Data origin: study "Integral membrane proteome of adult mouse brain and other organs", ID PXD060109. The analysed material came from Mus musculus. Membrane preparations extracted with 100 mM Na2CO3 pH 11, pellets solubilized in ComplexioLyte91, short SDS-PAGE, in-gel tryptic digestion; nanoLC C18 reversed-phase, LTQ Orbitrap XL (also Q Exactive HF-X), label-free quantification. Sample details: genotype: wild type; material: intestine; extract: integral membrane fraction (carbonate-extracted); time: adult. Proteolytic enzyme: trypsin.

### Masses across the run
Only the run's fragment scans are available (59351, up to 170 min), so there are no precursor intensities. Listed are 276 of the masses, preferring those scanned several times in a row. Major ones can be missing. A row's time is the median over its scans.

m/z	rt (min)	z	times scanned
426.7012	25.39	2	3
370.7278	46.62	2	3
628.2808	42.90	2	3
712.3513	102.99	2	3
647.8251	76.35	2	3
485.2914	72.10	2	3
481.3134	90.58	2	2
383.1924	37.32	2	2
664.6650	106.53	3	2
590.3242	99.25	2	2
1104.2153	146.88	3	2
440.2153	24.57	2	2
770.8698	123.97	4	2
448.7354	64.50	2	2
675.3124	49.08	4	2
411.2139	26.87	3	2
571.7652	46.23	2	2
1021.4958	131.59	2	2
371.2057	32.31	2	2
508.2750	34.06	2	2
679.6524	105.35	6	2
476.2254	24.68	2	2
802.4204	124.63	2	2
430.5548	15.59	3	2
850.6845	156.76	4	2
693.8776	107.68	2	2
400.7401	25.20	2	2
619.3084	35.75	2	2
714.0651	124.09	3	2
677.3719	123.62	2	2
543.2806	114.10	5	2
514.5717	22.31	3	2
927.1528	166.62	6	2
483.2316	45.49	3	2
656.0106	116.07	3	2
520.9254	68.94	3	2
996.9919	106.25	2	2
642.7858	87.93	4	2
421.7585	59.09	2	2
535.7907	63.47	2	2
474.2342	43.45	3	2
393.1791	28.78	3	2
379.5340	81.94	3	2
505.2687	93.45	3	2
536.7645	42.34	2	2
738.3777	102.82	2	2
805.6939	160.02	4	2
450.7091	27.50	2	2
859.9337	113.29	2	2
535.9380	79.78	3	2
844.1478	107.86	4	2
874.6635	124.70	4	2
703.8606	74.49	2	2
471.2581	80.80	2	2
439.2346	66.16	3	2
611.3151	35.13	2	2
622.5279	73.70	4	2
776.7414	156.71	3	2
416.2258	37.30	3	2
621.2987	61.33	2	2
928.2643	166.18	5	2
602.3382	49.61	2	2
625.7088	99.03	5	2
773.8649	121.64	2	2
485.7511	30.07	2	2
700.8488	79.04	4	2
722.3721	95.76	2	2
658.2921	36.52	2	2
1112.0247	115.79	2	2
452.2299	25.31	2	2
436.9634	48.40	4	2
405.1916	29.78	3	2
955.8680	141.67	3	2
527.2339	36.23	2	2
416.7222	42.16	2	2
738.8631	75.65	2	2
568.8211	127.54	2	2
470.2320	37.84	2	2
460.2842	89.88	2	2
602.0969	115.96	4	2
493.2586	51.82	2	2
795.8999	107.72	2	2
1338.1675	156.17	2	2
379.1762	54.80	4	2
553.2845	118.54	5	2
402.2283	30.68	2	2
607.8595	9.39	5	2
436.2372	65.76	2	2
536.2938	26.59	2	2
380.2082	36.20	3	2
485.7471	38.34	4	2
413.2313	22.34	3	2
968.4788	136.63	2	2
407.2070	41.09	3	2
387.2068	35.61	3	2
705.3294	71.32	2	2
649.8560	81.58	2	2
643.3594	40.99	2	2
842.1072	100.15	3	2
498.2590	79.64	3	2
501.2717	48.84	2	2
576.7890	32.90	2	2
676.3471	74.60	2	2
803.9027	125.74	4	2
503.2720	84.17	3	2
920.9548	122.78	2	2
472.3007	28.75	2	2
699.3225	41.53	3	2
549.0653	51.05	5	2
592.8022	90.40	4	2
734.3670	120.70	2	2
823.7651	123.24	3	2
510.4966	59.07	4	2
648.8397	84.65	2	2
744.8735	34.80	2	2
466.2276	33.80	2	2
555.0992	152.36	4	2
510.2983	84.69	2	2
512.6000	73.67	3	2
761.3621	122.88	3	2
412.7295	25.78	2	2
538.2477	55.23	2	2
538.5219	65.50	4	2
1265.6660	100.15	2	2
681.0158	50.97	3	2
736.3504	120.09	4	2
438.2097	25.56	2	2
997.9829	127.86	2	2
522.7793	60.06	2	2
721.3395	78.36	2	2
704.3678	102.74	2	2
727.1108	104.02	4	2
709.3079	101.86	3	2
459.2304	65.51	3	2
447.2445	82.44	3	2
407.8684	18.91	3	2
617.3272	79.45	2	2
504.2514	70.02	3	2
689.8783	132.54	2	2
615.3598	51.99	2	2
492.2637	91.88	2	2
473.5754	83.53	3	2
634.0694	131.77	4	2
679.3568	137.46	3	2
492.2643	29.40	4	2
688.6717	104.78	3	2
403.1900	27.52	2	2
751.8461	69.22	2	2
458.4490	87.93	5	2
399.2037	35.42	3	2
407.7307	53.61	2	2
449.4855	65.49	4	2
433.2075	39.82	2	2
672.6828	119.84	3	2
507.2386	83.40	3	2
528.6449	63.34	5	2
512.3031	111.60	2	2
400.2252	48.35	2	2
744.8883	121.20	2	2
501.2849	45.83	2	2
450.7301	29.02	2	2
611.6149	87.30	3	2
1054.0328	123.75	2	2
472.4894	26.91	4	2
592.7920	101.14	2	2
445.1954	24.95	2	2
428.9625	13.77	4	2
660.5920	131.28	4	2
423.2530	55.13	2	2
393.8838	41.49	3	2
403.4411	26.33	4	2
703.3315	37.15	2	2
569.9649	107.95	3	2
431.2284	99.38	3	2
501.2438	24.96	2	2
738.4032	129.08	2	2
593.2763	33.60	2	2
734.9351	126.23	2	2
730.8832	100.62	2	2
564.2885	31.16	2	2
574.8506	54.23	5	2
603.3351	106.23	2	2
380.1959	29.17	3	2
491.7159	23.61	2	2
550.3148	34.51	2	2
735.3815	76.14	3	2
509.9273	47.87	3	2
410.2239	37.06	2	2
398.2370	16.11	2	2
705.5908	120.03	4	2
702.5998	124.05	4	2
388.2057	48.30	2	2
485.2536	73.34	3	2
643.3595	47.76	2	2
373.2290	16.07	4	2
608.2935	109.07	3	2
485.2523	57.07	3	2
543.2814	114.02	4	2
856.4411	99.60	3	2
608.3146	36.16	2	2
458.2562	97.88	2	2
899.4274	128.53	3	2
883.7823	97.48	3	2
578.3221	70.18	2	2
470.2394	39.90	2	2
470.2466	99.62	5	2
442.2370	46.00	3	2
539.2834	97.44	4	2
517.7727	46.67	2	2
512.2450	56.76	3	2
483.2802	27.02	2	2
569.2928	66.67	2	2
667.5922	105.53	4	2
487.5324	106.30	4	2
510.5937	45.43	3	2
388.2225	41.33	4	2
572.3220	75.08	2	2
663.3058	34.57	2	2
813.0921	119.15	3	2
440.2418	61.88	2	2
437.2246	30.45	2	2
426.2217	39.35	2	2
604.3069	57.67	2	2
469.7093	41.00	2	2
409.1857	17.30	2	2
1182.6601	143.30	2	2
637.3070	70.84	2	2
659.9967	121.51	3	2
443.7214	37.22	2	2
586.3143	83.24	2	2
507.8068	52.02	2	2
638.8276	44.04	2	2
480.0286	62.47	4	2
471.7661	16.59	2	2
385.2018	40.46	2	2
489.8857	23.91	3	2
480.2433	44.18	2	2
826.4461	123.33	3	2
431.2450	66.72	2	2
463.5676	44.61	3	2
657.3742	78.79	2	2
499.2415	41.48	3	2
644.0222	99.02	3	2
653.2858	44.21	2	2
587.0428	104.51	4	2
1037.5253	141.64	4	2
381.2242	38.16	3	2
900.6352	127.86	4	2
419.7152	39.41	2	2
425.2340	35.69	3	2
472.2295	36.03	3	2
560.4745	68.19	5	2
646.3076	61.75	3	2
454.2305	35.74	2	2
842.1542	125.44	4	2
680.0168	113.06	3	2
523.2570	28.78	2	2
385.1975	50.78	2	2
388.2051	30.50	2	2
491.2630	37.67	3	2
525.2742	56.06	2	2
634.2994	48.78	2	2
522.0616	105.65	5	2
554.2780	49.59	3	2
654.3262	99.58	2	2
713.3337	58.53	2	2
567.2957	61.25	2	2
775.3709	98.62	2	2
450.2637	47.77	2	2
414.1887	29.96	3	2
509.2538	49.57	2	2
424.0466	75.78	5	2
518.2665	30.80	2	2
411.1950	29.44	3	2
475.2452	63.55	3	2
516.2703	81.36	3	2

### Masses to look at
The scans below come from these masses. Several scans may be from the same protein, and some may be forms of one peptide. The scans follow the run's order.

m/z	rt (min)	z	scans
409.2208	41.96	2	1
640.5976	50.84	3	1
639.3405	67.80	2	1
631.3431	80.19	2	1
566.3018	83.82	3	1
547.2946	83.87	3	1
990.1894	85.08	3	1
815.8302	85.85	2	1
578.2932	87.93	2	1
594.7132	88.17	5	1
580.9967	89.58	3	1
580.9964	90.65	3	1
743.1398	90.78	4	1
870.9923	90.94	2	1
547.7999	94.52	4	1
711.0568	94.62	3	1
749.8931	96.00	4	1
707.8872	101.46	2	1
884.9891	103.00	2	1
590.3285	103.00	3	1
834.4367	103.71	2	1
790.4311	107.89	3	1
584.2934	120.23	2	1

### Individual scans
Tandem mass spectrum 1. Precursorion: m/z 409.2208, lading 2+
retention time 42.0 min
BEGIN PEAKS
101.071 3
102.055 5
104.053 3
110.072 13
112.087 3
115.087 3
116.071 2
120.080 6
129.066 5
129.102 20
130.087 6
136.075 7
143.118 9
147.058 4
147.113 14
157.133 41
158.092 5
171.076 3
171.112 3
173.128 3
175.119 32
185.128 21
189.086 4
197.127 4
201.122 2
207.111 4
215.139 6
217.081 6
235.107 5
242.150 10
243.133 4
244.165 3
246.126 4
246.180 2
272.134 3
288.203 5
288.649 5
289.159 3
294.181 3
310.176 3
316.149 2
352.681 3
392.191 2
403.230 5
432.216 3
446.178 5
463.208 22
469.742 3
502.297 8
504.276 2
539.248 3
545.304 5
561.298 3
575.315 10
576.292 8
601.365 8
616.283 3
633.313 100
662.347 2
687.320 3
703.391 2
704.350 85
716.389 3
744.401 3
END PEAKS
Ranked matches:
#1 IAGLC(pam)NR (prob. 90%)
Source protein: Sodium/potassium-transporting ATPase subunit alpha-1 (Atp1a1, Q8VDN2) (or a close relative)
Ions assigned: 101.071 int. AG-CO, 112.087 R-NH3 immonium, 129.066 int. AG, 143.118 int. GL-CO, 157.133 a2+, 158.092 y1-NH3+, 171.112 int. GL, 175.119 y1+, 185.128 b2+, 242.150 b3+, 272.134 y2-NH3+, 288.649 y4++, 289.159 y2+, 352.681 y6++, 446.178 y3-NH3+, 463.208 y3+, 576.292 y4+, 616.283 y5-NH3+, 633.313 y5+, 687.320 y6-NH3+, 704.350 y6+

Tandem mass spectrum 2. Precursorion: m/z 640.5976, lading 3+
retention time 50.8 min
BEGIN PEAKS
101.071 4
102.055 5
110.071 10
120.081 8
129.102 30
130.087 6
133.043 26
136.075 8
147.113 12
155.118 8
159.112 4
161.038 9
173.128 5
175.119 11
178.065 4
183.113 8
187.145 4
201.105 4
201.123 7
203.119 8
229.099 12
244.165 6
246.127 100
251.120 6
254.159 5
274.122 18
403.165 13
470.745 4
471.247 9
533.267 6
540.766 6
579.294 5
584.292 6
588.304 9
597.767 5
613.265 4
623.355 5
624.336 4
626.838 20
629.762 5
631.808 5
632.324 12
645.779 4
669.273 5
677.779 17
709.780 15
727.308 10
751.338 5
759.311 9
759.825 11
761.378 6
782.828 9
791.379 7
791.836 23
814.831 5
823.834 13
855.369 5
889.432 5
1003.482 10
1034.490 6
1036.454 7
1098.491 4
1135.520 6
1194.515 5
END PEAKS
Ranked matches:
#1 C(cam)IEVC(cam)C(cam)GSVM(ox)EM(ox)REK (prob. 99%)
Source protein: Sodium/potassium-transporting ATPase subunit alpha-1 (Atp1a1, Q8VDN2)
Ions assigned: 102.055 E immonium, 129.102 y1-H2O+, 130.087 y1-NH3+, 133.043 a1+, 147.113 y1+, 246.127 a2+, 274.122 b2+, 403.165 b3+, 579.294 y4+, 597.767 y10-CH4SO++, 629.762 y10++, 677.779 y11-CH4SO++, 709.780 y11++, 759.311 y12++, 791.836 y13-CH4SO++, 814.831 y13-H2O++, 823.834 y13++, 855.369 y6+, 1034.490 y9-CH4SO+, 1098.491 y9+, 1194.515 y10-CH4SO+

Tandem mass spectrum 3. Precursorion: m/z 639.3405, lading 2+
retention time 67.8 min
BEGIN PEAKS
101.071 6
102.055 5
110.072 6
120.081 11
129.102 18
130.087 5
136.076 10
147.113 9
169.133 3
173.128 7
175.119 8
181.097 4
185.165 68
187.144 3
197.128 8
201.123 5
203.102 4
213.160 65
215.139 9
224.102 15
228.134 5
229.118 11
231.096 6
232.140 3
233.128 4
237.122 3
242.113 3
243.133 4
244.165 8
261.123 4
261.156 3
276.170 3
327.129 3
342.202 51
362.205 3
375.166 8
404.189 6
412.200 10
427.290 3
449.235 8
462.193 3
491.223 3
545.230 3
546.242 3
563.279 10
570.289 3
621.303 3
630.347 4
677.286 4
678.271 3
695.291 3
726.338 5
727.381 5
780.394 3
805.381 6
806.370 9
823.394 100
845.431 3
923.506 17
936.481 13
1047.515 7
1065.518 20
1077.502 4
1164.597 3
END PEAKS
Ranked matches:
#1 IVEIP(ox)FNSTNK (prob. 50%)
Source protein: Sodium/potassium-transporting ATPase subunit alpha-1 (Atp1a1, Q8VDN2), if the peptide is right
Ions assigned: 102.055 E immonium, 120.081 F immonium, 129.102 y1-H2O+, 130.087 y1-NH3+, 147.113 y1+, 185.165 a2+, 201.123 int. VE-CO, 213.160 b2+, 215.139 int. EI-CO, 229.118 int. VE, 233.128 int. P(ox)F-CO, 243.133 int. EI, 261.123 int. P(ox)F, 261.156 y2+, 342.202 b3+, 362.205 y3+, 375.166 int. P(ox)FN, 412.200 y7++, 449.235 y4+, 563.279 y5+, 677.286 int. P(ox)FNSTN, 805.381 y7-H2O+, 806.370 y7-NH3+, 823.394 y7+, 936.481 y8+, 1047.515 y9-H2O+, 1065.518 y9+, 1164.597 y10+

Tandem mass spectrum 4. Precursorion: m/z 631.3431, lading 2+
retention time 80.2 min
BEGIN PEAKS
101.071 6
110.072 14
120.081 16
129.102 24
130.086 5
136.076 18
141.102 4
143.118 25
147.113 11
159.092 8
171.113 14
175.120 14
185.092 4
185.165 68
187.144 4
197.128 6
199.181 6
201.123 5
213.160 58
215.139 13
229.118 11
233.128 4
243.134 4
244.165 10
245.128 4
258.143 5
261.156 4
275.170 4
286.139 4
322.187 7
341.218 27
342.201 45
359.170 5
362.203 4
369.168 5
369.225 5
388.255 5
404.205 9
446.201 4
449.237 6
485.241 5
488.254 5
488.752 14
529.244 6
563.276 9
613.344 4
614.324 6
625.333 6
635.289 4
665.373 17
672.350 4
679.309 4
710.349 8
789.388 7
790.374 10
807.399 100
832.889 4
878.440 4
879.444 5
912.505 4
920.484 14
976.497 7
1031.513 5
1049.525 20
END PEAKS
Ranked matches:
#1 IVEIPFNSTNK (prob. 99%)
Source protein: Sodium/potassium-transporting ATPase subunit alpha-1 (Atp1a1, Q8VDN2)
Ions assigned: 120.081 F immonium, 129.102 y1-H2O+, 130.086 y1-NH3+, 147.113 y1+, 185.165 a2+, 201.123 int. VE-CO, 213.160 b2+, 215.139 int. EI-CO, 229.118 int. VE, 243.134 int. EI, 245.128 int. PF, 261.156 y2+, 342.201 b3+, 359.170 int. PFN, 362.203 y3+, 404.205 y7++, 446.201 int. PFNS, 449.237 y4+, 563.276 y5+, 710.349 y6+, 789.388 y7-H2O+, 790.374 y7-NH3+, 807.399 y7+, 920.484 y8+, 1031.513 y9-H2O+, 1049.525 y9+

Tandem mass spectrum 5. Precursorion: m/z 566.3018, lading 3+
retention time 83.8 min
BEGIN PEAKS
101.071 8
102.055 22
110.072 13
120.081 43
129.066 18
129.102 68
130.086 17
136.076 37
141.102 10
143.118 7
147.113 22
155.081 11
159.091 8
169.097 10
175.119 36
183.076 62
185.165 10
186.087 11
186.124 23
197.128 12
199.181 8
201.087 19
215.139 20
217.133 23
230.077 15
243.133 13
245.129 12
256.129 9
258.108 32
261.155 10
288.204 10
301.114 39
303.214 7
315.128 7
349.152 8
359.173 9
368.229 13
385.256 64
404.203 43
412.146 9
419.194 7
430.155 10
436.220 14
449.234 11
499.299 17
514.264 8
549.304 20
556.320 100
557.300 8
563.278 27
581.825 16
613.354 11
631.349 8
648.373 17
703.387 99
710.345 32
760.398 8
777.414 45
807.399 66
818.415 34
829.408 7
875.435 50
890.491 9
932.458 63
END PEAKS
Relative to scan 4, the neutral mass is about 435.21 Da heavier. Shared peaks include scan 4's y1+, y2+, y4+, y5+, y6+, y7+ and y7++. Shifted by that mass: that scan's b2+ to 648.373 (b5+ here), b3+ to 777.414 (b6+ here).
Ranked matches:
#1 YSK(cam)IVEIPFNSTNK (prob. 55%)
#2 (cam)-YSKIVEIPFNSTNK (prob. 20%)
Same sequence; the site is what is uncertain.
Source protein: Sodium/potassium-transporting ATPase subunit alpha-1 (Atp1a1, Q8VDN2), if the peptide is right
Ions assigned (first sequence): 102.055 E immonium, 120.081 F immonium, 129.102 y1-H2O+, 130.086 y1-NH3+, 136.076 Y immonium, 147.113 y1+, 261.155 y2+, 349.152 int. FNS, 359.173 int. PFN, 404.203 y7++, 419.194 b3-NH3+, 436.220 b3+, 449.234 y4+, 549.304 b4+, 563.278 y5+, 631.349 y11++, 648.373 b5+, 710.345 y6+, 777.414 b6+, 807.399 y7+, 890.491 b7+

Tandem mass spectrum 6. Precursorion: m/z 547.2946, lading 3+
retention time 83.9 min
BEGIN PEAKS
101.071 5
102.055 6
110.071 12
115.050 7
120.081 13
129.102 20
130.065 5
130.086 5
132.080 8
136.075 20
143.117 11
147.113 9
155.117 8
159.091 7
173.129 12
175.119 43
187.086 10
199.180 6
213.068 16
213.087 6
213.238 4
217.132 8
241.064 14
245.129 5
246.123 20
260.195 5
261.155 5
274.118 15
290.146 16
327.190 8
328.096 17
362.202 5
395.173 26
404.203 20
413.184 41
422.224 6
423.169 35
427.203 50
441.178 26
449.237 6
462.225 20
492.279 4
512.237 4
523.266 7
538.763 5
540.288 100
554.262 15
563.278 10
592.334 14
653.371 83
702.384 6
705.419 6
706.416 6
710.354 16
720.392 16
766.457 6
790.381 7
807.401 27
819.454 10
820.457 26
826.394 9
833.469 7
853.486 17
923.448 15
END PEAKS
Relative to scan 4, the neutral mass is about 378.19 Da heavier. Shared peaks include that scan's y1+, y2+, y3+, y4+, y5+, y6+, y7+ and y7++. Moved by the same mass: that scan's b3+ to 720.392 (b6+ here).
Ranked matches:
#1 YSKIVEIPFNSTNK (prob. 99%)
Source protein: Sodium/potassium-transporting ATPase subunit alpha-1 (Atp1a1, Q8VDN2)
Ions assigned: 102.055 E immonium, 120.081 F immonium, 129.102 y1-H2O+, 130.086 y1-NH3+, 136.075 Y immonium, 147.113 y1+, 261.155 y2+, 362.202 y3+, 404.203 y7++, 449.237 y4+, 492.279 b4+, 563.278 y5+, 702.384 b6-H2O+, 710.354 y6+, 720.392 b6+, 790.381 y7-NH3+, 807.401 y7+, 833.469 b7+

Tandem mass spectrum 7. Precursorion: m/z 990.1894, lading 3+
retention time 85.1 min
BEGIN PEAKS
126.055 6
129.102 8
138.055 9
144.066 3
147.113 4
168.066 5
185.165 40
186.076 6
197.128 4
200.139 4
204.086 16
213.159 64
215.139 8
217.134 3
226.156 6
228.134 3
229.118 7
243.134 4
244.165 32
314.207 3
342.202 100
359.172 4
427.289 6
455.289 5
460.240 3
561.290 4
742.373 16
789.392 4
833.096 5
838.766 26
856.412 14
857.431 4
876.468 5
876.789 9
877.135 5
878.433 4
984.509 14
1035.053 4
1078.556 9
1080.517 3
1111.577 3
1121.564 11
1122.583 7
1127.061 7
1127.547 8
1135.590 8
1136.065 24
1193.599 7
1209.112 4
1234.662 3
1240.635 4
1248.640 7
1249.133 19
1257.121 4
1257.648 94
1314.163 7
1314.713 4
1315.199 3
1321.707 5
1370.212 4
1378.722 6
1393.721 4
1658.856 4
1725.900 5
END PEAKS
Relative to scan 4, the neutral mass is about 1706.87 Da heavier. Shared peaks include scan 4's b2+, b3+ and y1+. Moved by the same mass, divided by the ion's charge: that scan's y7++ to 1257.648 (y22++ here).
Ranked matches:
#1 IVEIPFNSTNKYQLSIHKNPNASEPK (prob. 99%)
Source protein: Sodium/potassium-transporting ATPase subunit alpha-1 (Atp1a1, Q8VDN2)
Ions assigned: 129.102 y1-H2O+, 147.113 y1+, 185.165 a2+, 213.159 b2+, 215.139 int. EI-CO, 226.156 y2-H2O+, 229.118 int. VE, 243.134 int. EI, 244.165 y2+, 314.207 a3+, 342.202 b3+, 359.172 int. PFN, 427.289 a4+, 455.289 b4+, 460.240 y4+, 561.290 y10++, 742.373 y7+, 856.412 y8+, 984.509 y9+, 1035.053 y18++, 1078.556 y19++, 1121.564 y10+, 1127.061 y20-NH3++, 1135.590 y20++, 1209.112 y21++, 1234.662 y11+, 1248.640 y22-H2O++, 1249.133 y22-NH3++, 1257.648 y22++, 1314.163 y23++, 1321.707 y12+, 1370.212 y24-NH3++, 1378.722 y24++, 1725.900 y15+

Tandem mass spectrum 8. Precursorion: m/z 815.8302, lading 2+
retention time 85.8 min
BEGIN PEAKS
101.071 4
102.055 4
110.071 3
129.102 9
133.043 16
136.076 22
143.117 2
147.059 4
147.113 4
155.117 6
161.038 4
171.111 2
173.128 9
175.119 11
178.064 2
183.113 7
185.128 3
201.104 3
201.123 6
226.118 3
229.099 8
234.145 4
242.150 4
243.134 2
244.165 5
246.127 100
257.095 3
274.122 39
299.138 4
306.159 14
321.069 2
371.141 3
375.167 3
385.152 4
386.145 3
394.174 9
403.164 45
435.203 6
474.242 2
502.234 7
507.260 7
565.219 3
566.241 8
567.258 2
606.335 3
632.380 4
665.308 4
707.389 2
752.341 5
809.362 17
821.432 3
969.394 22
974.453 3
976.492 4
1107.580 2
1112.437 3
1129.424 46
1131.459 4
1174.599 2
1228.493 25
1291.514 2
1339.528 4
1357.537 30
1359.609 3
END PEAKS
Relative to scan 2, this peptide measures about 289.13 Da lighter. Recurring here: that scan's b2+ and b3+. Shifted by that mass, divided by the ion's charge: scan 2's y6+ to 566.241 (y4+ here), y9+ to 809.362 (y7+ here), y11++ to 565.219 (y9++ here).
Ranked matches:
#1 C(cam)IEVC(cam)C(cam)GSVMEMR (prob. 99%)
Source protein: Sodium/potassium-transporting ATPase subunit alpha-1 (Atp1a1, Q8VDN2)
Ions assigned: 102.055 E immonium, 133.043 a1+, 175.119 y1+, 243.134 int. IE, 246.127 a2+, 274.122 b2+, 306.159 y2+, 321.069 int. C(cam)C(cam), 375.167 a3+, 385.152 b3-H2O+, 403.164 b3+, 435.203 y3+, 502.234 b4+, 565.219 y9++, 566.241 y4+, 665.308 y5+, 752.341 y6+, 809.362 y7+, 969.394 y8+, 1129.424 y9+, 1228.493 y10+, 1339.528 y11-H2O+, 1357.537 y11+

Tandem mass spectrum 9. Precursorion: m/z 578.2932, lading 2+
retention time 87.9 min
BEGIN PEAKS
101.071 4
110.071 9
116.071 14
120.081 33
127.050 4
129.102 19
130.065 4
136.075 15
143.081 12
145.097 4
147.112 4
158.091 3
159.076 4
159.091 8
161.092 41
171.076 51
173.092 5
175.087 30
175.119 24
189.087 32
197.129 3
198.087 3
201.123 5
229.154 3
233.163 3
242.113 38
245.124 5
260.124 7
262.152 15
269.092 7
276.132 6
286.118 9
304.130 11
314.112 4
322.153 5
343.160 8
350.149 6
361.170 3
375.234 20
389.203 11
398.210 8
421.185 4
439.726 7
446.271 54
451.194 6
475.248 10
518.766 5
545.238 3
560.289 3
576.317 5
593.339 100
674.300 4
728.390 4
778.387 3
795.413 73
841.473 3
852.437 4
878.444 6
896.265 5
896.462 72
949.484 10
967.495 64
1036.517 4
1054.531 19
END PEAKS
Ranked matches:
#1 TSATW(ox)FALSR (prob. 90%)
Source protein: Sodium/potassium-transporting ATPase subunit alpha-1 (Atp1a1, Q8VDN2)
Ions assigned: 120.081 F immonium, 145.097 int. AT-CO, 158.091 y1-NH3+, 159.076 int. SA, 159.091 W immonium, 161.092 a2+, 171.076 b2-H2O+, 173.092 int. AT, 175.119 y1+, 189.087 b2+, 201.123 int. LS, 242.113 b3-H2O+, 245.124 y2-NH3+, 260.124 b3+, 262.152 y2+, 276.132 int. TW(ox)-CO, 286.118 int. TW(ox)-H2O, 304.130 int. TW(ox), 322.153 int. W(ox)F-CO, 343.160 b4-H2O+, 350.149 int. W(ox)F, 361.170 b4+, 375.234 y3+, 389.203 y6-H2O++, 398.210 y6++, 421.185 int. W(ox)FA, 439.726 y7-H2O++, 446.271 y4+, 451.194 int. TW(ox)F, 475.248 y8-H2O++, 518.766 y9-H2O++, 545.238 b5-H2O+, 576.317 y5-NH3+, 593.339 y5+, 778.387 y6-NH3+, 795.413 y6+, 878.444 y7-H2O+, 896.462 y7+, 949.484 y8-H2O+, 967.495 y8+, 1036.517 y9-H2O+, 1054.531 y9+

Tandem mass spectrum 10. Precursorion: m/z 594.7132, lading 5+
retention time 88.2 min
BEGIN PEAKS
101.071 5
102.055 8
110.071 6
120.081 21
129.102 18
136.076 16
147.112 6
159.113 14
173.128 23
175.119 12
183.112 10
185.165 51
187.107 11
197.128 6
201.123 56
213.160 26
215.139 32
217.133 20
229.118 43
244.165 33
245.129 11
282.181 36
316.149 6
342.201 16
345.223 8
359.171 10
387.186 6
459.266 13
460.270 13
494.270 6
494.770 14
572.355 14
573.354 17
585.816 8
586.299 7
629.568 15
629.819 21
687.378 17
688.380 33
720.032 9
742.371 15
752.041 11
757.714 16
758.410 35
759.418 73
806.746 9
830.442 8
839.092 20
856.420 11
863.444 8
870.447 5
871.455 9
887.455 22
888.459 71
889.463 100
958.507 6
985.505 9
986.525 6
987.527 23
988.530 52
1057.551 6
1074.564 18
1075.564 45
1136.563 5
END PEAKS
Ranked matches:
#1 IVEIPFN(deam)STNKYQLSIHKNPNASEPK (prob. 40%)
#2 IVEIPFNSTN(deam)KYQLSIHKNPNASEPK (prob. 35%)
Same sequence; the site is what is uncertain.
Source protein: Sodium/potassium-transporting ATPase subunit alpha-1 (Atp1a1, Q8VDN2), if the peptide is right
Ions assigned (first sequence): 101.071 Q immonium, 102.055 E immonium, 110.071 H immonium, 120.081 F immonium, 129.102 y1-H2O+, 136.076 Y immonium, 147.112 y1+, 185.165 a2+, 187.107 y3++, 213.160 b2+, 244.165 y2+, 342.201 b3+, 742.371 y7+, 757.714 y20+++, 806.746 y21+++, 839.092 y22+++, 856.420 y8+, 863.444 y15++, 1057.551 b18++

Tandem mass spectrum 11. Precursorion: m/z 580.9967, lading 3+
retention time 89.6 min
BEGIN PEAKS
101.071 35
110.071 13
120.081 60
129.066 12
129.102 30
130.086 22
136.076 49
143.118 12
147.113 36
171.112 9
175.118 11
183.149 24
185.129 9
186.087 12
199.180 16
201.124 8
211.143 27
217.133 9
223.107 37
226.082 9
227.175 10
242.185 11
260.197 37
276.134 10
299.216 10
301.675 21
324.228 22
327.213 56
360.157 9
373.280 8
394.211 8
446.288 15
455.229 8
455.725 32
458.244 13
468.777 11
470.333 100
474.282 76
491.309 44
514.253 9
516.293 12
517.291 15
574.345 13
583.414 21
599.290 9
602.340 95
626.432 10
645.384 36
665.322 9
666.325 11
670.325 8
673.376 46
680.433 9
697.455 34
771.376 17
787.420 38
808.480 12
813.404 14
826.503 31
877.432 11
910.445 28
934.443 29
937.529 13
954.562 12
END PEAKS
Ranked matches:
#1 RAVFQANQENLPILK (prob. 99%)
Source protein: Sodium/potassium-transporting ATPase subunit alpha-1 (Atp1a1, Q8VDN2)
Ions assigned: 101.071 Q immonium, 120.081 F immonium, 129.102 y1-H2O+, 130.086 y1-NH3+, 143.118 int. AV-CO, 147.113 y1+, 171.112 int. AV, 183.149 int. LP-CO, 186.087 int. AN, 199.180 int. IL-CO, 211.143 int. LP, 227.175 int. IL, 242.185 y2-H2O+, 260.197 y2+, 276.134 int. FQ, 299.216 a3+, 301.675 b5++, 324.228 int. LPI, 327.213 b3+, 373.280 y3+, 394.211 b7++, 446.288 a4+, 458.244 b8++, 468.777 y8-H2O++, 470.333 y4+, 474.282 b4+, 514.253 b9-NH3++, 574.345 a5+, 583.414 y5+, 602.340 b5+, 645.384 a6+, 673.376 b6+, 680.433 y6-NH3+, 697.455 y6+, 787.420 b7+, 826.503 y7+, 937.529 y8-NH3+, 954.562 y8+

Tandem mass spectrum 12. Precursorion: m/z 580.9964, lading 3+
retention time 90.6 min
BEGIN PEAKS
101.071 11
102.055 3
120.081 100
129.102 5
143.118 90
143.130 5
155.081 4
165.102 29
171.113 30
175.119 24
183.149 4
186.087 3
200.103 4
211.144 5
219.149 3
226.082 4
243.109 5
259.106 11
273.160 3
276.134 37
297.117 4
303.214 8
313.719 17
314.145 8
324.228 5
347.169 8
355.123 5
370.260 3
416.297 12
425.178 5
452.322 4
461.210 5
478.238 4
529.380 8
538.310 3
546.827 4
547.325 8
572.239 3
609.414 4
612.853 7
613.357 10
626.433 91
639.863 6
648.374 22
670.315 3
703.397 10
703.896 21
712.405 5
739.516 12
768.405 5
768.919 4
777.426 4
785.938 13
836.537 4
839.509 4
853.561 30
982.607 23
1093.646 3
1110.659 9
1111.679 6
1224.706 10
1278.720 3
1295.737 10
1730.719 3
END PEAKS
Ranked matches:
#1 AVFQANQENLPILKR (prob. 99%)
Source protein: Sodium/potassium-transporting ATPase subunit alpha-1 (Atp1a1, Q8VDN2)
Ions assigned: 101.071 Q immonium, 102.055 E immonium, 120.081 F immonium, 143.118 a2+, 171.113 b2+, 175.119 y1+, 183.149 int. LP-CO, 186.087 int. AN, 200.103 int. QA, 211.144 int. LP, 243.109 int. NQ, 276.134 int. FQ, 303.214 y2+, 313.719 y5++, 314.145 int. QAN, 324.228 int. LPI, 347.169 int. FQA, 370.260 y6++, 416.297 y3+, 452.322 int. PILK, 461.210 int. FQAN, 529.380 y4+, 546.827 y9-H2O++, 547.325 y9-NH3++, 609.414 y5-NH3+, 612.853 y10++, 626.433 y5+, 639.863 y11-NH3++, 648.374 y11++, 703.397 y12-H2O++, 703.896 y12-NH3++, 712.405 y12++, 739.516 y6+, 777.426 y13-NH3++, 785.938 y13++, 836.537 y7-NH3+, 853.561 y7+, 982.607 y8+, 1110.659 y9+, 1224.706 y10+, 1278.720 y11-NH3+, 1295.737 y11+

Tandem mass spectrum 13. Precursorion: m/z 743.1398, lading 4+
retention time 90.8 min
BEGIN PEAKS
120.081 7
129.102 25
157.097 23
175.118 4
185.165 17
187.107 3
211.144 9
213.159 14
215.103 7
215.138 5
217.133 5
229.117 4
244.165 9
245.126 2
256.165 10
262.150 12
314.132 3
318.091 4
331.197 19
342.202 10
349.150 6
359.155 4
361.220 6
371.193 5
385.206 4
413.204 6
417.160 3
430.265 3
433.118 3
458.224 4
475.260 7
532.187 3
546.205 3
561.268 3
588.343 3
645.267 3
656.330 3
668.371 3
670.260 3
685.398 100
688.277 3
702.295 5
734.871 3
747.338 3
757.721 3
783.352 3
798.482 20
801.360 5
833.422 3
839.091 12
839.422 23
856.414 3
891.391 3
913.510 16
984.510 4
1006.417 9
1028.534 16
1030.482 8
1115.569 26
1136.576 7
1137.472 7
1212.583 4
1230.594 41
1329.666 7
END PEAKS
Ranked matches:
#1 IVEIPFN(deam)STNKYQLSIHKNPNASEPK (prob. 35%)
#2 IVEIPFNSTN(deam)KYQLSIHKNPNASEPK (prob. 30%)
#3 IVEIPFNSTNKYQ(deam)LSIHKNPNASEPK (prob. 15%)
Same sequence; the site is what is uncertain.
Source protein: Sodium/potassium-transporting ATPase subunit alpha-1 (Atp1a1, Q8VDN2), if the peptide is right
Ions assigned (first sequence): 120.081 F immonium, 129.102 y1-H2O+, 185.165 a2+, 187.107 y3++, 213.159 b2+, 244.165 y2+, 342.202 b3+, 757.721 y20+++, 839.091 y22+++, 839.422 y22+++ 13C, 856.414 y8+, 984.510 y9+

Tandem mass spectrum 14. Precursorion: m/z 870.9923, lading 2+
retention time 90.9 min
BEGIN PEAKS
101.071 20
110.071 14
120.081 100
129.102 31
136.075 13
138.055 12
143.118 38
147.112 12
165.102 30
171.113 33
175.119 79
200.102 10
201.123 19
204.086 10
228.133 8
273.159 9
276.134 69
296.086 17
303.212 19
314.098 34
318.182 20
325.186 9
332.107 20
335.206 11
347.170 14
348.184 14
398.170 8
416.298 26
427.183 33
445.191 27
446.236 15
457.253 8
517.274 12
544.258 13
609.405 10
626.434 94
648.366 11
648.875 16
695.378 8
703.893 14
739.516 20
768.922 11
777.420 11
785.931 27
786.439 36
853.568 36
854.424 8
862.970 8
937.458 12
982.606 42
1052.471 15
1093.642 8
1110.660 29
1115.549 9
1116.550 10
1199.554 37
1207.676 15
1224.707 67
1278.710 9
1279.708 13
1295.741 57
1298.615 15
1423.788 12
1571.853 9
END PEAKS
The same neutral mass as scan 12, in a different charge state and at about the same time. The peaks in common include scan 12's y6+, y7+, y8+, y9+, y10+, y11+, y11++ and y13++.
Ranked matches:
#1 AVFQANQENLPILKR (prob. 99%)
Source protein: Sodium/potassium-transporting ATPase subunit alpha-1 (Atp1a1, Q8VDN2)
Ions assigned: 101.071 Q immonium, 120.081 F immonium, 143.118 a2+, 171.113 b2+, 175.119 y1+, 200.102 int. QA, 228.133 int. NL, 276.134 int. FQ, 303.212 y2+, 318.182 b3+, 325.186 int. NLP, 347.170 int. FQA, 416.298 y3+, 446.236 b4+, 517.274 b5+, 609.405 y5-NH3+, 626.434 y5+, 648.366 y11++, 703.893 y12-NH3++, 739.516 y6+, 777.420 y13-NH3++, 785.931 y13++, 786.439 y13++ 13C, 853.568 y7+, 982.606 y8+, 1093.642 y9-NH3+, 1110.660 y9+, 1115.549 b10+, 1116.550 b10+ 13C, 1207.676 y10-NH3+, 1224.707 y10+, 1278.710 y11-NH3+, 1279.708 y11-NH3+ 13C, 1295.741 y11+, 1423.788 y12+

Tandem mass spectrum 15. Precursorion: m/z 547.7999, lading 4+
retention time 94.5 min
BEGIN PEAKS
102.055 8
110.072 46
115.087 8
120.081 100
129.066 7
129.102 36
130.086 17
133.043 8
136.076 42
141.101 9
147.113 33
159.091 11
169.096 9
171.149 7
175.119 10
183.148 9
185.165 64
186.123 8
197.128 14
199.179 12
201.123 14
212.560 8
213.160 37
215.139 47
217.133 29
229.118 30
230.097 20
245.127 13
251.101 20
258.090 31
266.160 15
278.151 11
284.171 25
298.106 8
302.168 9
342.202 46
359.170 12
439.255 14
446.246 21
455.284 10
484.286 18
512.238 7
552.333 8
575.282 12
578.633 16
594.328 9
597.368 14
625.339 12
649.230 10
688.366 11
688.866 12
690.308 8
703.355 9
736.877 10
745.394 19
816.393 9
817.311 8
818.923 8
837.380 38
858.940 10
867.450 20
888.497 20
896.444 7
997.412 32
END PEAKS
Compared with scan 7, this peptide measures about 780.38 Da lighter. Recurring here: that scan's b2+, b3+, b4+ and y1+. Moved by the same mass, divided by the ion's charge: scan 7's y19++ to 688.366 (y11++ here), y20++ to 745.394 (y12++ here), y21++ to 818.923 (y13++ here), y22++ to 867.450 (y14++ here).
Ranked matches:
#1 IVEIPFNSTNK(cam)YQLSIHK (prob. 70%)
Source protein: Sodium/potassium-transporting ATPase subunit alpha-1 (Atp1a1, Q8VDN2), if the peptide is right
Ions assigned: 102.055 E immonium, 110.072 H immonium, 120.081 F immonium, 129.102 y1-H2O+, 130.086 y1-NH3+, 136.076 Y immonium, 147.113 y1+, 185.165 a2+, 201.123 int. LS, 213.160 b2+, 217.133 int. PF-CO, 229.118 int. VE, 245.127 int. PF, 266.160 y2-H2O+, 284.171 y2+, 342.202 b3+, 359.170 int. PFN, 439.255 int. VEIP, 455.284 b4+, 484.286 y4+, 552.333 b5+, 578.633 y14+++, 594.328 y9++, 597.368 y5+, 688.366 y11++, 688.866 y11++ 13C, 736.877 y12-NH3++, 745.394 y12++, 818.923 y13++, 858.940 y14-NH3++, 867.450 y14++, 888.497 y7+

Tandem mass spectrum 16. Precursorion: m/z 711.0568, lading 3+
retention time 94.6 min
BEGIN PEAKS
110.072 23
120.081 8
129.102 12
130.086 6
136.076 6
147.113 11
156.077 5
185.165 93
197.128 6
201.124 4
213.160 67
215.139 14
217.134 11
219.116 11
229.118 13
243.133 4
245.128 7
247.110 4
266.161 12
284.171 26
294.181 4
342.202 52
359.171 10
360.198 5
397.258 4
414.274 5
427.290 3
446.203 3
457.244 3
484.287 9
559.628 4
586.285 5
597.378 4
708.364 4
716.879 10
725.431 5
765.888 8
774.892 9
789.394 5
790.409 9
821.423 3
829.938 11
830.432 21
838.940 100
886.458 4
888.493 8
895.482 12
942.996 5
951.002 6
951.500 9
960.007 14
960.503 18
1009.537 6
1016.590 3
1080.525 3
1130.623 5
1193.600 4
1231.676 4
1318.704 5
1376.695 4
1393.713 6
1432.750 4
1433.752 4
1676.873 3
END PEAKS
Relative to scan 7, the neutral mass is about 837.40 Da lighter. The peaks in common include scan 7's b2+, b3+ and y1+. Moved by the same mass, divided by the ion's charge: scan 7's y10+ to 284.171 (y2+ here), y11+ to 397.258 (y3+ here), y15+ to 888.493 (y7+ here), y20++ to 716.879 (y12++ here), y21++ to 790.409 (y13++ here).
Ranked matches:
#1 IVEIPFNSTNKYQLSIHK (prob. 99%)
Source protein: Sodium/potassium-transporting ATPase subunit alpha-1 (Atp1a1, Q8VDN2)
Ions assigned: 110.072 H immonium, 120.081 F immonium, 129.102 y1-H2O+, 130.086 y1-NH3+, 136.076 Y immonium, 147.113 y1+, 185.165 a2+, 201.124 int. LS, 213.160 b2+, 215.139 int. EI-CO, 217.134 int. PF-CO, 229.118 int. VE, 243.133 int. EI, 245.128 int. PF, 266.161 y2-H2O+, 284.171 y2+, 342.202 b3+, 359.171 int. PFN, 397.258 y3+, 446.203 int. PFNS, 484.287 y4+, 708.364 y12-NH3++, 716.879 y12++, 725.431 y6+, 790.409 y13++, 829.938 y14-H2O++, 830.432 y14-NH3++, 838.940 y14++, 888.493 y7+, 895.482 y15++, 951.002 y16-H2O++, 951.500 y16-H2O++ 13C, 960.007 y16++, 960.503 y16++ 13C, 1009.537 y17++, 1016.590 y8+, 1130.623 y9+, 1231.676 y10+, 1318.704 y11+, 1432.750 y12+, 1433.752 y12+ 13C, 1676.873 y14+

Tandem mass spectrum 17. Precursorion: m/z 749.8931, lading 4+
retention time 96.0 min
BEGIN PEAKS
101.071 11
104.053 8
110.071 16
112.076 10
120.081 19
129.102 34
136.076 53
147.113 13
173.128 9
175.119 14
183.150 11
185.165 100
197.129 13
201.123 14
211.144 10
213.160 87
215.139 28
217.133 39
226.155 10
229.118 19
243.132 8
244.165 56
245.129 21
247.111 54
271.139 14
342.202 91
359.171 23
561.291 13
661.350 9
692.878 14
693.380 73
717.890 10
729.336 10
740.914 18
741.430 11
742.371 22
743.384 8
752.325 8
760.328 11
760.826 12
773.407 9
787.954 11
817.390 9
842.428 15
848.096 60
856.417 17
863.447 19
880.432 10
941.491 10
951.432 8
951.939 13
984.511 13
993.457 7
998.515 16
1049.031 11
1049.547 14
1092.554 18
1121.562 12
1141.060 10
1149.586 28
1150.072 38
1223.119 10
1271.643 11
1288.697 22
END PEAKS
Relative to scan 7, the neutral mass is about 28.00 Da heavier. The peaks in common include that scan's b3+, y1+, y2+, y7+, y8+, y9+, y10+ and y10++. Moved by the same mass, divided by the ion's charge: that scan's y18++ to 1049.031, y19++ to 1092.554, y20++ to 1149.586, y21++ to 1223.119.
Ranked matches:
#1 IVEIPFNSTNK(fo)YQLSIHKNPNASEPK (prob. 80%)
Source protein: Sodium/potassium-transporting ATPase subunit alpha-1 (Atp1a1, Q8VDN2), if the peptide is right
Ions assigned: 101.071 Q immonium, 110.071 H immonium, 120.081 F immonium, 129.102 y1-H2O+, 136.076 Y immonium, 147.113 y1+, 173.128 int. LS-CO, 183.150 int. IP-CO, 185.165 a2+, 201.123 int. LS, 211.144 int. IP, 213.160 b2+, 215.139 int. EI-CO, 217.133 int. PF-CO, 226.155 y2-H2O+, 229.118 int. VE, 243.132 int. EI, 244.165 y2+, 245.129 int. PF, 271.139 int. NK(fo), 342.202 b3+, 359.171 int. PFN, 561.291 y10++, 661.350 y12++, 717.890 y13++, 742.371 y7+, 773.407 y14-NH3++, 848.096 y22+++, 856.417 y8+, 863.447 y15++, 941.491 y16++, 984.511 y9+, 998.515 y17++, 1049.031 y18++, 1092.554 y19++, 1121.562 y10+, 1141.060 y20-NH3++, 1149.586 y20++, 1223.119 y21++

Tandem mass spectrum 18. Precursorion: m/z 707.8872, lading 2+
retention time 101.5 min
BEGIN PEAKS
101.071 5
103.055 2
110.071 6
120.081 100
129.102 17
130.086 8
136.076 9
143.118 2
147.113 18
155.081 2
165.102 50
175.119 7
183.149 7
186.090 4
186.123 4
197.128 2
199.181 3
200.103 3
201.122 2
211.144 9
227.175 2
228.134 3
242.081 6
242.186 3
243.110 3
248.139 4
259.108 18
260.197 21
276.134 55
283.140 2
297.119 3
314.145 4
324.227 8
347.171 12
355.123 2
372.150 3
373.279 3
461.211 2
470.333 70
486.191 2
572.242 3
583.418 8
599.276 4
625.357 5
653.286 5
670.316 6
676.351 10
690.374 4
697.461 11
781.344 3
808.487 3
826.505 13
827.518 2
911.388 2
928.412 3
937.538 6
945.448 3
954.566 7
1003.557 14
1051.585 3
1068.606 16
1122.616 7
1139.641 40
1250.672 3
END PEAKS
Relative to scan 11, the neutral mass is about 326.21 Da lighter. Recurring here: that scan's y1+, y2+, y3+, y4+, y5+, y6+, y7+ and y8+. Moved by the same mass: scan 11's b5+ to 276.134 (b2+ here), b6+ to 347.171 (b3+ here), b7+ to 461.211 (b4+ here).
Ranked matches:
#1 FQANQENLPILK (prob. 99%)
Source protein: Sodium/potassium-transporting ATPase subunit alpha-1 (Atp1a1, Q8VDN2)
Ions assigned: 101.071 Q immonium, 120.081 F immonium, 129.102 y1-H2O+, 130.086 y1-NH3+, 147.113 y1+, 183.149 int. LP-CO, 199.181 int. IL-CO, 200.103 int. QA, 211.144 int. LP, 227.175 int. IL, 228.134 int. NL, 242.186 y2-H2O+, 243.110 int. NQ, 248.139 a2+, 259.108 b2-NH3+, 260.197 y2+, 276.134 b2+, 314.145 int. QAN, 324.227 int. LPI, 347.171 b3+, 372.150 int. NQE, 373.279 y3+, 461.211 b4+, 470.333 y4+, 486.191 int. NQEN, 572.242 b5-NH3+, 583.418 y5+, 697.461 y6+, 808.487 y7-H2O+, 826.505 y7+, 928.412 b8-NH3+, 937.538 y8-NH3+, 945.448 b8+, 954.566 y8+, 1051.585 y9-NH3+, 1068.606 y9+, 1122.616 y10-NH3+, 1139.641 y10+

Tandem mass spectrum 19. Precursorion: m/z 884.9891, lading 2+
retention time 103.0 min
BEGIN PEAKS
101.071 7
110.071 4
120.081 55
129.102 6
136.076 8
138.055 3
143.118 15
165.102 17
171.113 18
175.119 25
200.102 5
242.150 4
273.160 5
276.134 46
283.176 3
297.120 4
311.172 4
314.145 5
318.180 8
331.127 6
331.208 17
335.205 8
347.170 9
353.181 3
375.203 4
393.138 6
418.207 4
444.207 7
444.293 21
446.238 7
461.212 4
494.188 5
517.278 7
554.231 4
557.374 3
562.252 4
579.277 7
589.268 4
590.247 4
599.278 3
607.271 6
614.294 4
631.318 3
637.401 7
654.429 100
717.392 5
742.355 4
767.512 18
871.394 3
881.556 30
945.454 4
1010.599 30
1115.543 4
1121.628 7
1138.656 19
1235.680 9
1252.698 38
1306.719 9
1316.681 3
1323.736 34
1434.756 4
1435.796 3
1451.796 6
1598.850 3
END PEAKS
Against scan 14, this peptide measures about 27.99 Da heavier. The peaks in common include scan 14's b2+, b3+, b4+, b5+, b10+ and y1+. Shifted by that mass: that scan's y2+ to 331.208, y3+ to 444.293, y5+ to 654.429, y6+ to 767.512, y7+ to 881.556.
Ranked matches:
#1 AVFQANQENLPILK(fo)R (prob. 90%)
Source protein: Sodium/potassium-transporting ATPase subunit alpha-1 (Atp1a1, Q8VDN2)
Ions assigned: 101.071 Q immonium, 120.081 F immonium, 143.118 a2+, 171.113 b2+, 175.119 y1+, 200.102 int. QA, 276.134 int. FQ, 314.145 int. QAN, 318.180 b3+, 331.208 y2+, 347.170 int. FQA, 375.203 int. VFQ, 444.293 y3+, 446.238 b4+, 461.212 int. FQAN, 517.278 b5+, 557.374 y4+, 614.294 b6-NH3+, 631.318 b6+, 637.401 y5-NH3+, 654.429 y5+, 717.392 y12-H2O++, 742.355 b7-NH3+, 767.512 y6+, 871.394 b8-NH3+, 881.556 y7+, 1010.599 y8+, 1115.543 b10+, 1121.628 y9-NH3+, 1138.656 y9+, 1235.680 y10-NH3+, 1252.698 y10+, 1306.719 y11-NH3+, 1323.736 y11+, 1434.756 y12-NH3+, 1451.796 y12+, 1598.850 y13+

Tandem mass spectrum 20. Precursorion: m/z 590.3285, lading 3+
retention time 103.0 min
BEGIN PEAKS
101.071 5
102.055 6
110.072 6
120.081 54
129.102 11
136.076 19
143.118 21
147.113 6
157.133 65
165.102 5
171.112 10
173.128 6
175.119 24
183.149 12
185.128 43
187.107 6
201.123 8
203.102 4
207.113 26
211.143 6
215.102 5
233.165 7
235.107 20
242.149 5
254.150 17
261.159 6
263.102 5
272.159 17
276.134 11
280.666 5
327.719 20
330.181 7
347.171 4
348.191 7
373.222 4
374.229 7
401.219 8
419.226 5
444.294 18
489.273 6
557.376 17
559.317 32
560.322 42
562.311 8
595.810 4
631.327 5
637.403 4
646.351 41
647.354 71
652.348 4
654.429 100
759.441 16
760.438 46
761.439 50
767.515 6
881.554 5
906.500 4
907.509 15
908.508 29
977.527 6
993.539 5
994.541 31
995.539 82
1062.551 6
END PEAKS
The same neutral mass as scan 19, in a different charge state and at about the same time. Shared peaks include that scan's b2+, b6+, y1+, y3+, y4+, y5+, y6+ and y7+.
Ranked matches:
#1 AVFQANQENLPILK(fo)R (prob. 90%)
Source protein: Sodium/potassium-transporting ATPase subunit alpha-1 (Atp1a1, Q8VDN2)
Ions assigned: 101.071 Q immonium, 102.055 E immonium, 120.081 F immonium, 143.118 a2+, 171.112 b2+, 175.119 y1+, 327.719 y5++, 347.171 int. FQA, 444.294 y3+, 557.376 y4+, 631.327 b6+, 637.403 y5-NH3+, 654.429 y5+, 767.515 y6+, 881.554 y7+

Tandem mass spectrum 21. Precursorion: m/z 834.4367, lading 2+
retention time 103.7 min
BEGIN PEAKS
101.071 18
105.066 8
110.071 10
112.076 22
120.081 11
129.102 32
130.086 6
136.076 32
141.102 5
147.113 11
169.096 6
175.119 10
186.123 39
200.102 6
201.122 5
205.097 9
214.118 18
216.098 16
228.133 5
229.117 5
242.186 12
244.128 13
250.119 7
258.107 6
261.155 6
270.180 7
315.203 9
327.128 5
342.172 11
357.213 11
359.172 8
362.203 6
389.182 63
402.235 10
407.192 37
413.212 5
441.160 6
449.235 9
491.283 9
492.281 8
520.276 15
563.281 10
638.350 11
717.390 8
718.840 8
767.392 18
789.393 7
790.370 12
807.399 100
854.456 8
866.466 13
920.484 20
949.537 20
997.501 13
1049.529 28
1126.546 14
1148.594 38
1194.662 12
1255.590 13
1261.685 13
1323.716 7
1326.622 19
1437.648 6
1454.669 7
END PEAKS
Against scan 6, the neutral mass is about 28.00 Da heavier. Recurring here: scan 6's y1+, y2+, y3+, y4+, y5+ and y7+. Moved by the same mass: scan 6's b4+ to 520.276.
Ranked matches:
#1 YSK(fo)IVEIPFNSTNK (prob. 65%)
#2 (fo)-YSKIVEIPFNSTNK (prob. 25%)
Same sequence; the site is what is uncertain.
Source protein: Sodium/potassium-transporting ATPase subunit alpha-1 (Atp1a1, Q8VDN2)
Ions assigned (first sequence): 120.081 F immonium, 129.102 y1-H2O+, 130.086 y1-NH3+, 136.076 Y immonium, 147.113 y1+, 201.122 int. VE-CO, 216.098 int. TN, 229.117 int. VE, 242.186 int. K(fo)I-CO, 244.128 y2-NH3+, 261.155 y2+, 270.180 int. K(fo)I, 357.213 int. SK(fo)I, 359.172 int. PFN, 362.203 y3+, 389.182 b3-H2O+, 407.192 b3+, 449.235 y4+, 492.281 a4+, 520.276 b4+, 563.281 y5+, 789.393 y7-H2O+, 790.370 y7-NH3+, 807.399 y7+, 920.484 y8+, 1049.529 y9+, 1148.594 y10+, 1261.685 y11+

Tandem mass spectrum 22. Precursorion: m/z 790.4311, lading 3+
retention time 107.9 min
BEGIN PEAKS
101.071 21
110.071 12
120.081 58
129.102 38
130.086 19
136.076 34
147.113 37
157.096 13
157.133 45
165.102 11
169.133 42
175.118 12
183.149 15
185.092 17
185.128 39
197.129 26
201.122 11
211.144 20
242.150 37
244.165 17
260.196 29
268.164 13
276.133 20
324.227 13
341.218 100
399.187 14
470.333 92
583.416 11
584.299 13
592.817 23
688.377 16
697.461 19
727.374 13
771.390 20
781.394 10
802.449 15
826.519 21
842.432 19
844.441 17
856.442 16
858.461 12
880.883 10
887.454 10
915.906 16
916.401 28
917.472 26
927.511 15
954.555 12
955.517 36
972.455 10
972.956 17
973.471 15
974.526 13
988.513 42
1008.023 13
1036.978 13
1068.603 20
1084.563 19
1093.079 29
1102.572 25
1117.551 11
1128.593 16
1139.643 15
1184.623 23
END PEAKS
Compared with scan 11, the neutral mass is about 628.30 Da heavier. Recurring here: scan 11's y1+, y2+, y4+, y5+, y6+ and y8+. Shifted by that mass: scan 11's b3+ to 955.517 (b9+ here), b4+ to 1102.572 (b10+ here).
Ranked matches:
#1 IAGLC(cam)NRAVFQANQENLPILK (prob. 99%)
Source protein: Sodium/potassium-transporting ATPase subunit alpha-1 (Atp1a1, Q8VDN2)
Ions assigned: 101.071 Q immonium, 120.081 F immonium, 129.102 y1-H2O+, 130.086 y1-NH3+, 147.113 y1+, 157.133 a2+, 183.149 int. LP-CO, 185.128 b2+, 211.144 int. LP, 242.150 b3+, 260.196 y2+, 276.133 int. FQ, 324.227 int. LPI, 470.333 y4+, 583.416 y5+, 697.461 y6+, 856.442 b8+, 954.555 y8+, 955.517 b9+, 1008.023 y17++, 1068.603 y9+, 1084.563 b10-H2O+, 1093.079 y19++, 1102.572 b10+, 1128.593 y20++, 1139.643 y10+

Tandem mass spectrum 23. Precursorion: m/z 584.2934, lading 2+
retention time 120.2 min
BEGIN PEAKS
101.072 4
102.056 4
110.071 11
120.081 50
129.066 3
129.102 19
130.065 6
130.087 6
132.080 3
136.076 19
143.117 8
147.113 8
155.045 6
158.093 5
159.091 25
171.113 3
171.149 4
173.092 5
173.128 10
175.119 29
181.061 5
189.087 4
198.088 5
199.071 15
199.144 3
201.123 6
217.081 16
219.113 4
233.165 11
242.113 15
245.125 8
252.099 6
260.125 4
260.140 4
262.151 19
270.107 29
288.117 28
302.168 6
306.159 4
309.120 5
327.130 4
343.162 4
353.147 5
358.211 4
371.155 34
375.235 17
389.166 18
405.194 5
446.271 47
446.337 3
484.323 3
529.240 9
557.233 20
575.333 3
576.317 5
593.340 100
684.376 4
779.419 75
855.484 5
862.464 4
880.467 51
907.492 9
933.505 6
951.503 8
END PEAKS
Relative to scan 9, this peptide measures about 12.00 Da heavier. The peaks in common include that scan's y1+, y2+, y3+, y4+ and y5+.
Ranked matches:
#1 (fo)-TSATWFALSR (prob. 75%)
#2 TS(fo)ATWFALSR (prob. 10%)
Same sequence; the site is what is uncertain.
Source protein: Sodium/potassium-transporting ATPase subunit alpha-1 (Atp1a1, Q8VDN2)
Ions assigned (first sequence): 102.056 a1+, 120.081 F immonium, 158.093 y1-NH3+, 159.091 W immonium, 173.092 int. AT, 173.128 int. LS-CO, 175.119 y1+, 189.087 a2+, 199.071 b2-H2O+, 201.123 int. LS, 217.081 b2+, 219.113 int. FA, 245.125 y2-NH3+, 260.125 a3+, 262.151 y2+, 270.107 b3-H2O+, 288.117 b3+, 358.211 y3-NH3+, 371.155 b4-H2O+, 375.235 y3+, 389.166 b4+, 405.194 int. WFA, 446.271 y4+, 557.233 b5-H2O+, 575.333 y5-H2O+, 576.317 y5-NH3+, 593.340 y5+, 779.419 y6+, 862.464 y7-H2O+, 880.467 y7+, 951.503 y8+

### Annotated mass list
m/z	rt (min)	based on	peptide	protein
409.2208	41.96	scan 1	IAGLC(pam)NR	Atp1a1 (or a close relative)
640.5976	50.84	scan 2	C(cam)IEVC(cam)C(cam)GSVM(ox)EM(ox)REK	Atp1a1
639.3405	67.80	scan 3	IVEIP(ox)FNSTNK (uncertain)	Atp1a1, if the peptide is right
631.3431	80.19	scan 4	IVEIPFNSTNK	Atp1a1
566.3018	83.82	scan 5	YSK(cam)IVEIPFNSTNK (uncertain)	Atp1a1, if the peptide is right
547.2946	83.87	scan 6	YSKIVEIPFNSTNK	Atp1a1
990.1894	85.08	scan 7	IVEIPFNSTNKYQLSIHKNPNASEPK	Atp1a1
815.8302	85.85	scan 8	C(cam)IEVC(cam)C(cam)GSVMEMR	Atp1a1
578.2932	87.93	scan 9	TSATW(ox)FALSR	Atp1a1
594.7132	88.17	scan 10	IVEIPFN(deam)STNKYQLSIHKNPNASEPK (only a guess)	Atp1a1, if the peptide is right
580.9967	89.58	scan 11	RAVFQANQENLPILK	Atp1a1
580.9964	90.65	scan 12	AVFQANQENLPILKR	Atp1a1
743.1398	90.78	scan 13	IVEIPFN(deam)STNKYQLSIHKNPNASEPK (only a guess)	Atp1a1, if the peptide is right
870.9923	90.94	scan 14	AVFQANQENLPILKR	Atp1a1
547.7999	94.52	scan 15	IVEIPFNSTNK(cam)YQLSIHK (uncertain)	Atp1a1, if the peptide is right
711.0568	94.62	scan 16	IVEIPFNSTNKYQLSIHK	Atp1a1
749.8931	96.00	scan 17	IVEIPFNSTNK(fo)YQLSIHKNPNASEPK (uncertain)	Atp1a1, if the peptide is right
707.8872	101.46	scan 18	FQANQENLPILK	Atp1a1
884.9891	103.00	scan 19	AVFQANQENLPILK(fo)R	Atp1a1
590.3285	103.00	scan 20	AVFQANQENLPILK(fo)R	Atp1a1
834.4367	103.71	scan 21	YSK(fo)IVEIPFNSTNK (site uncertain)	Atp1a1
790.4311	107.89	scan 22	IAGLC(cam)NRAVFQANQENLPILK	Atp1a1
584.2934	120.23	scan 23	(fo)-TSATWFALSR (site uncertain)	Atp1a1

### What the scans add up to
- Scans 1, 2, 4, 6, 7, 8, 9, 11, 12, 14, 16, 18, 19, 20, 21, 22 and 23: 12 peptides of Sodium/potassium-transporting ATPase subunit alpha-1 (Atp1a1, Q8VDN2). These scans cover residues 414-445 and 459-502 of its 1023 residues. 1 of the peptides could also come from a close relative. Scans 3, 5, 10, 13, 15 and 17 may belong here too.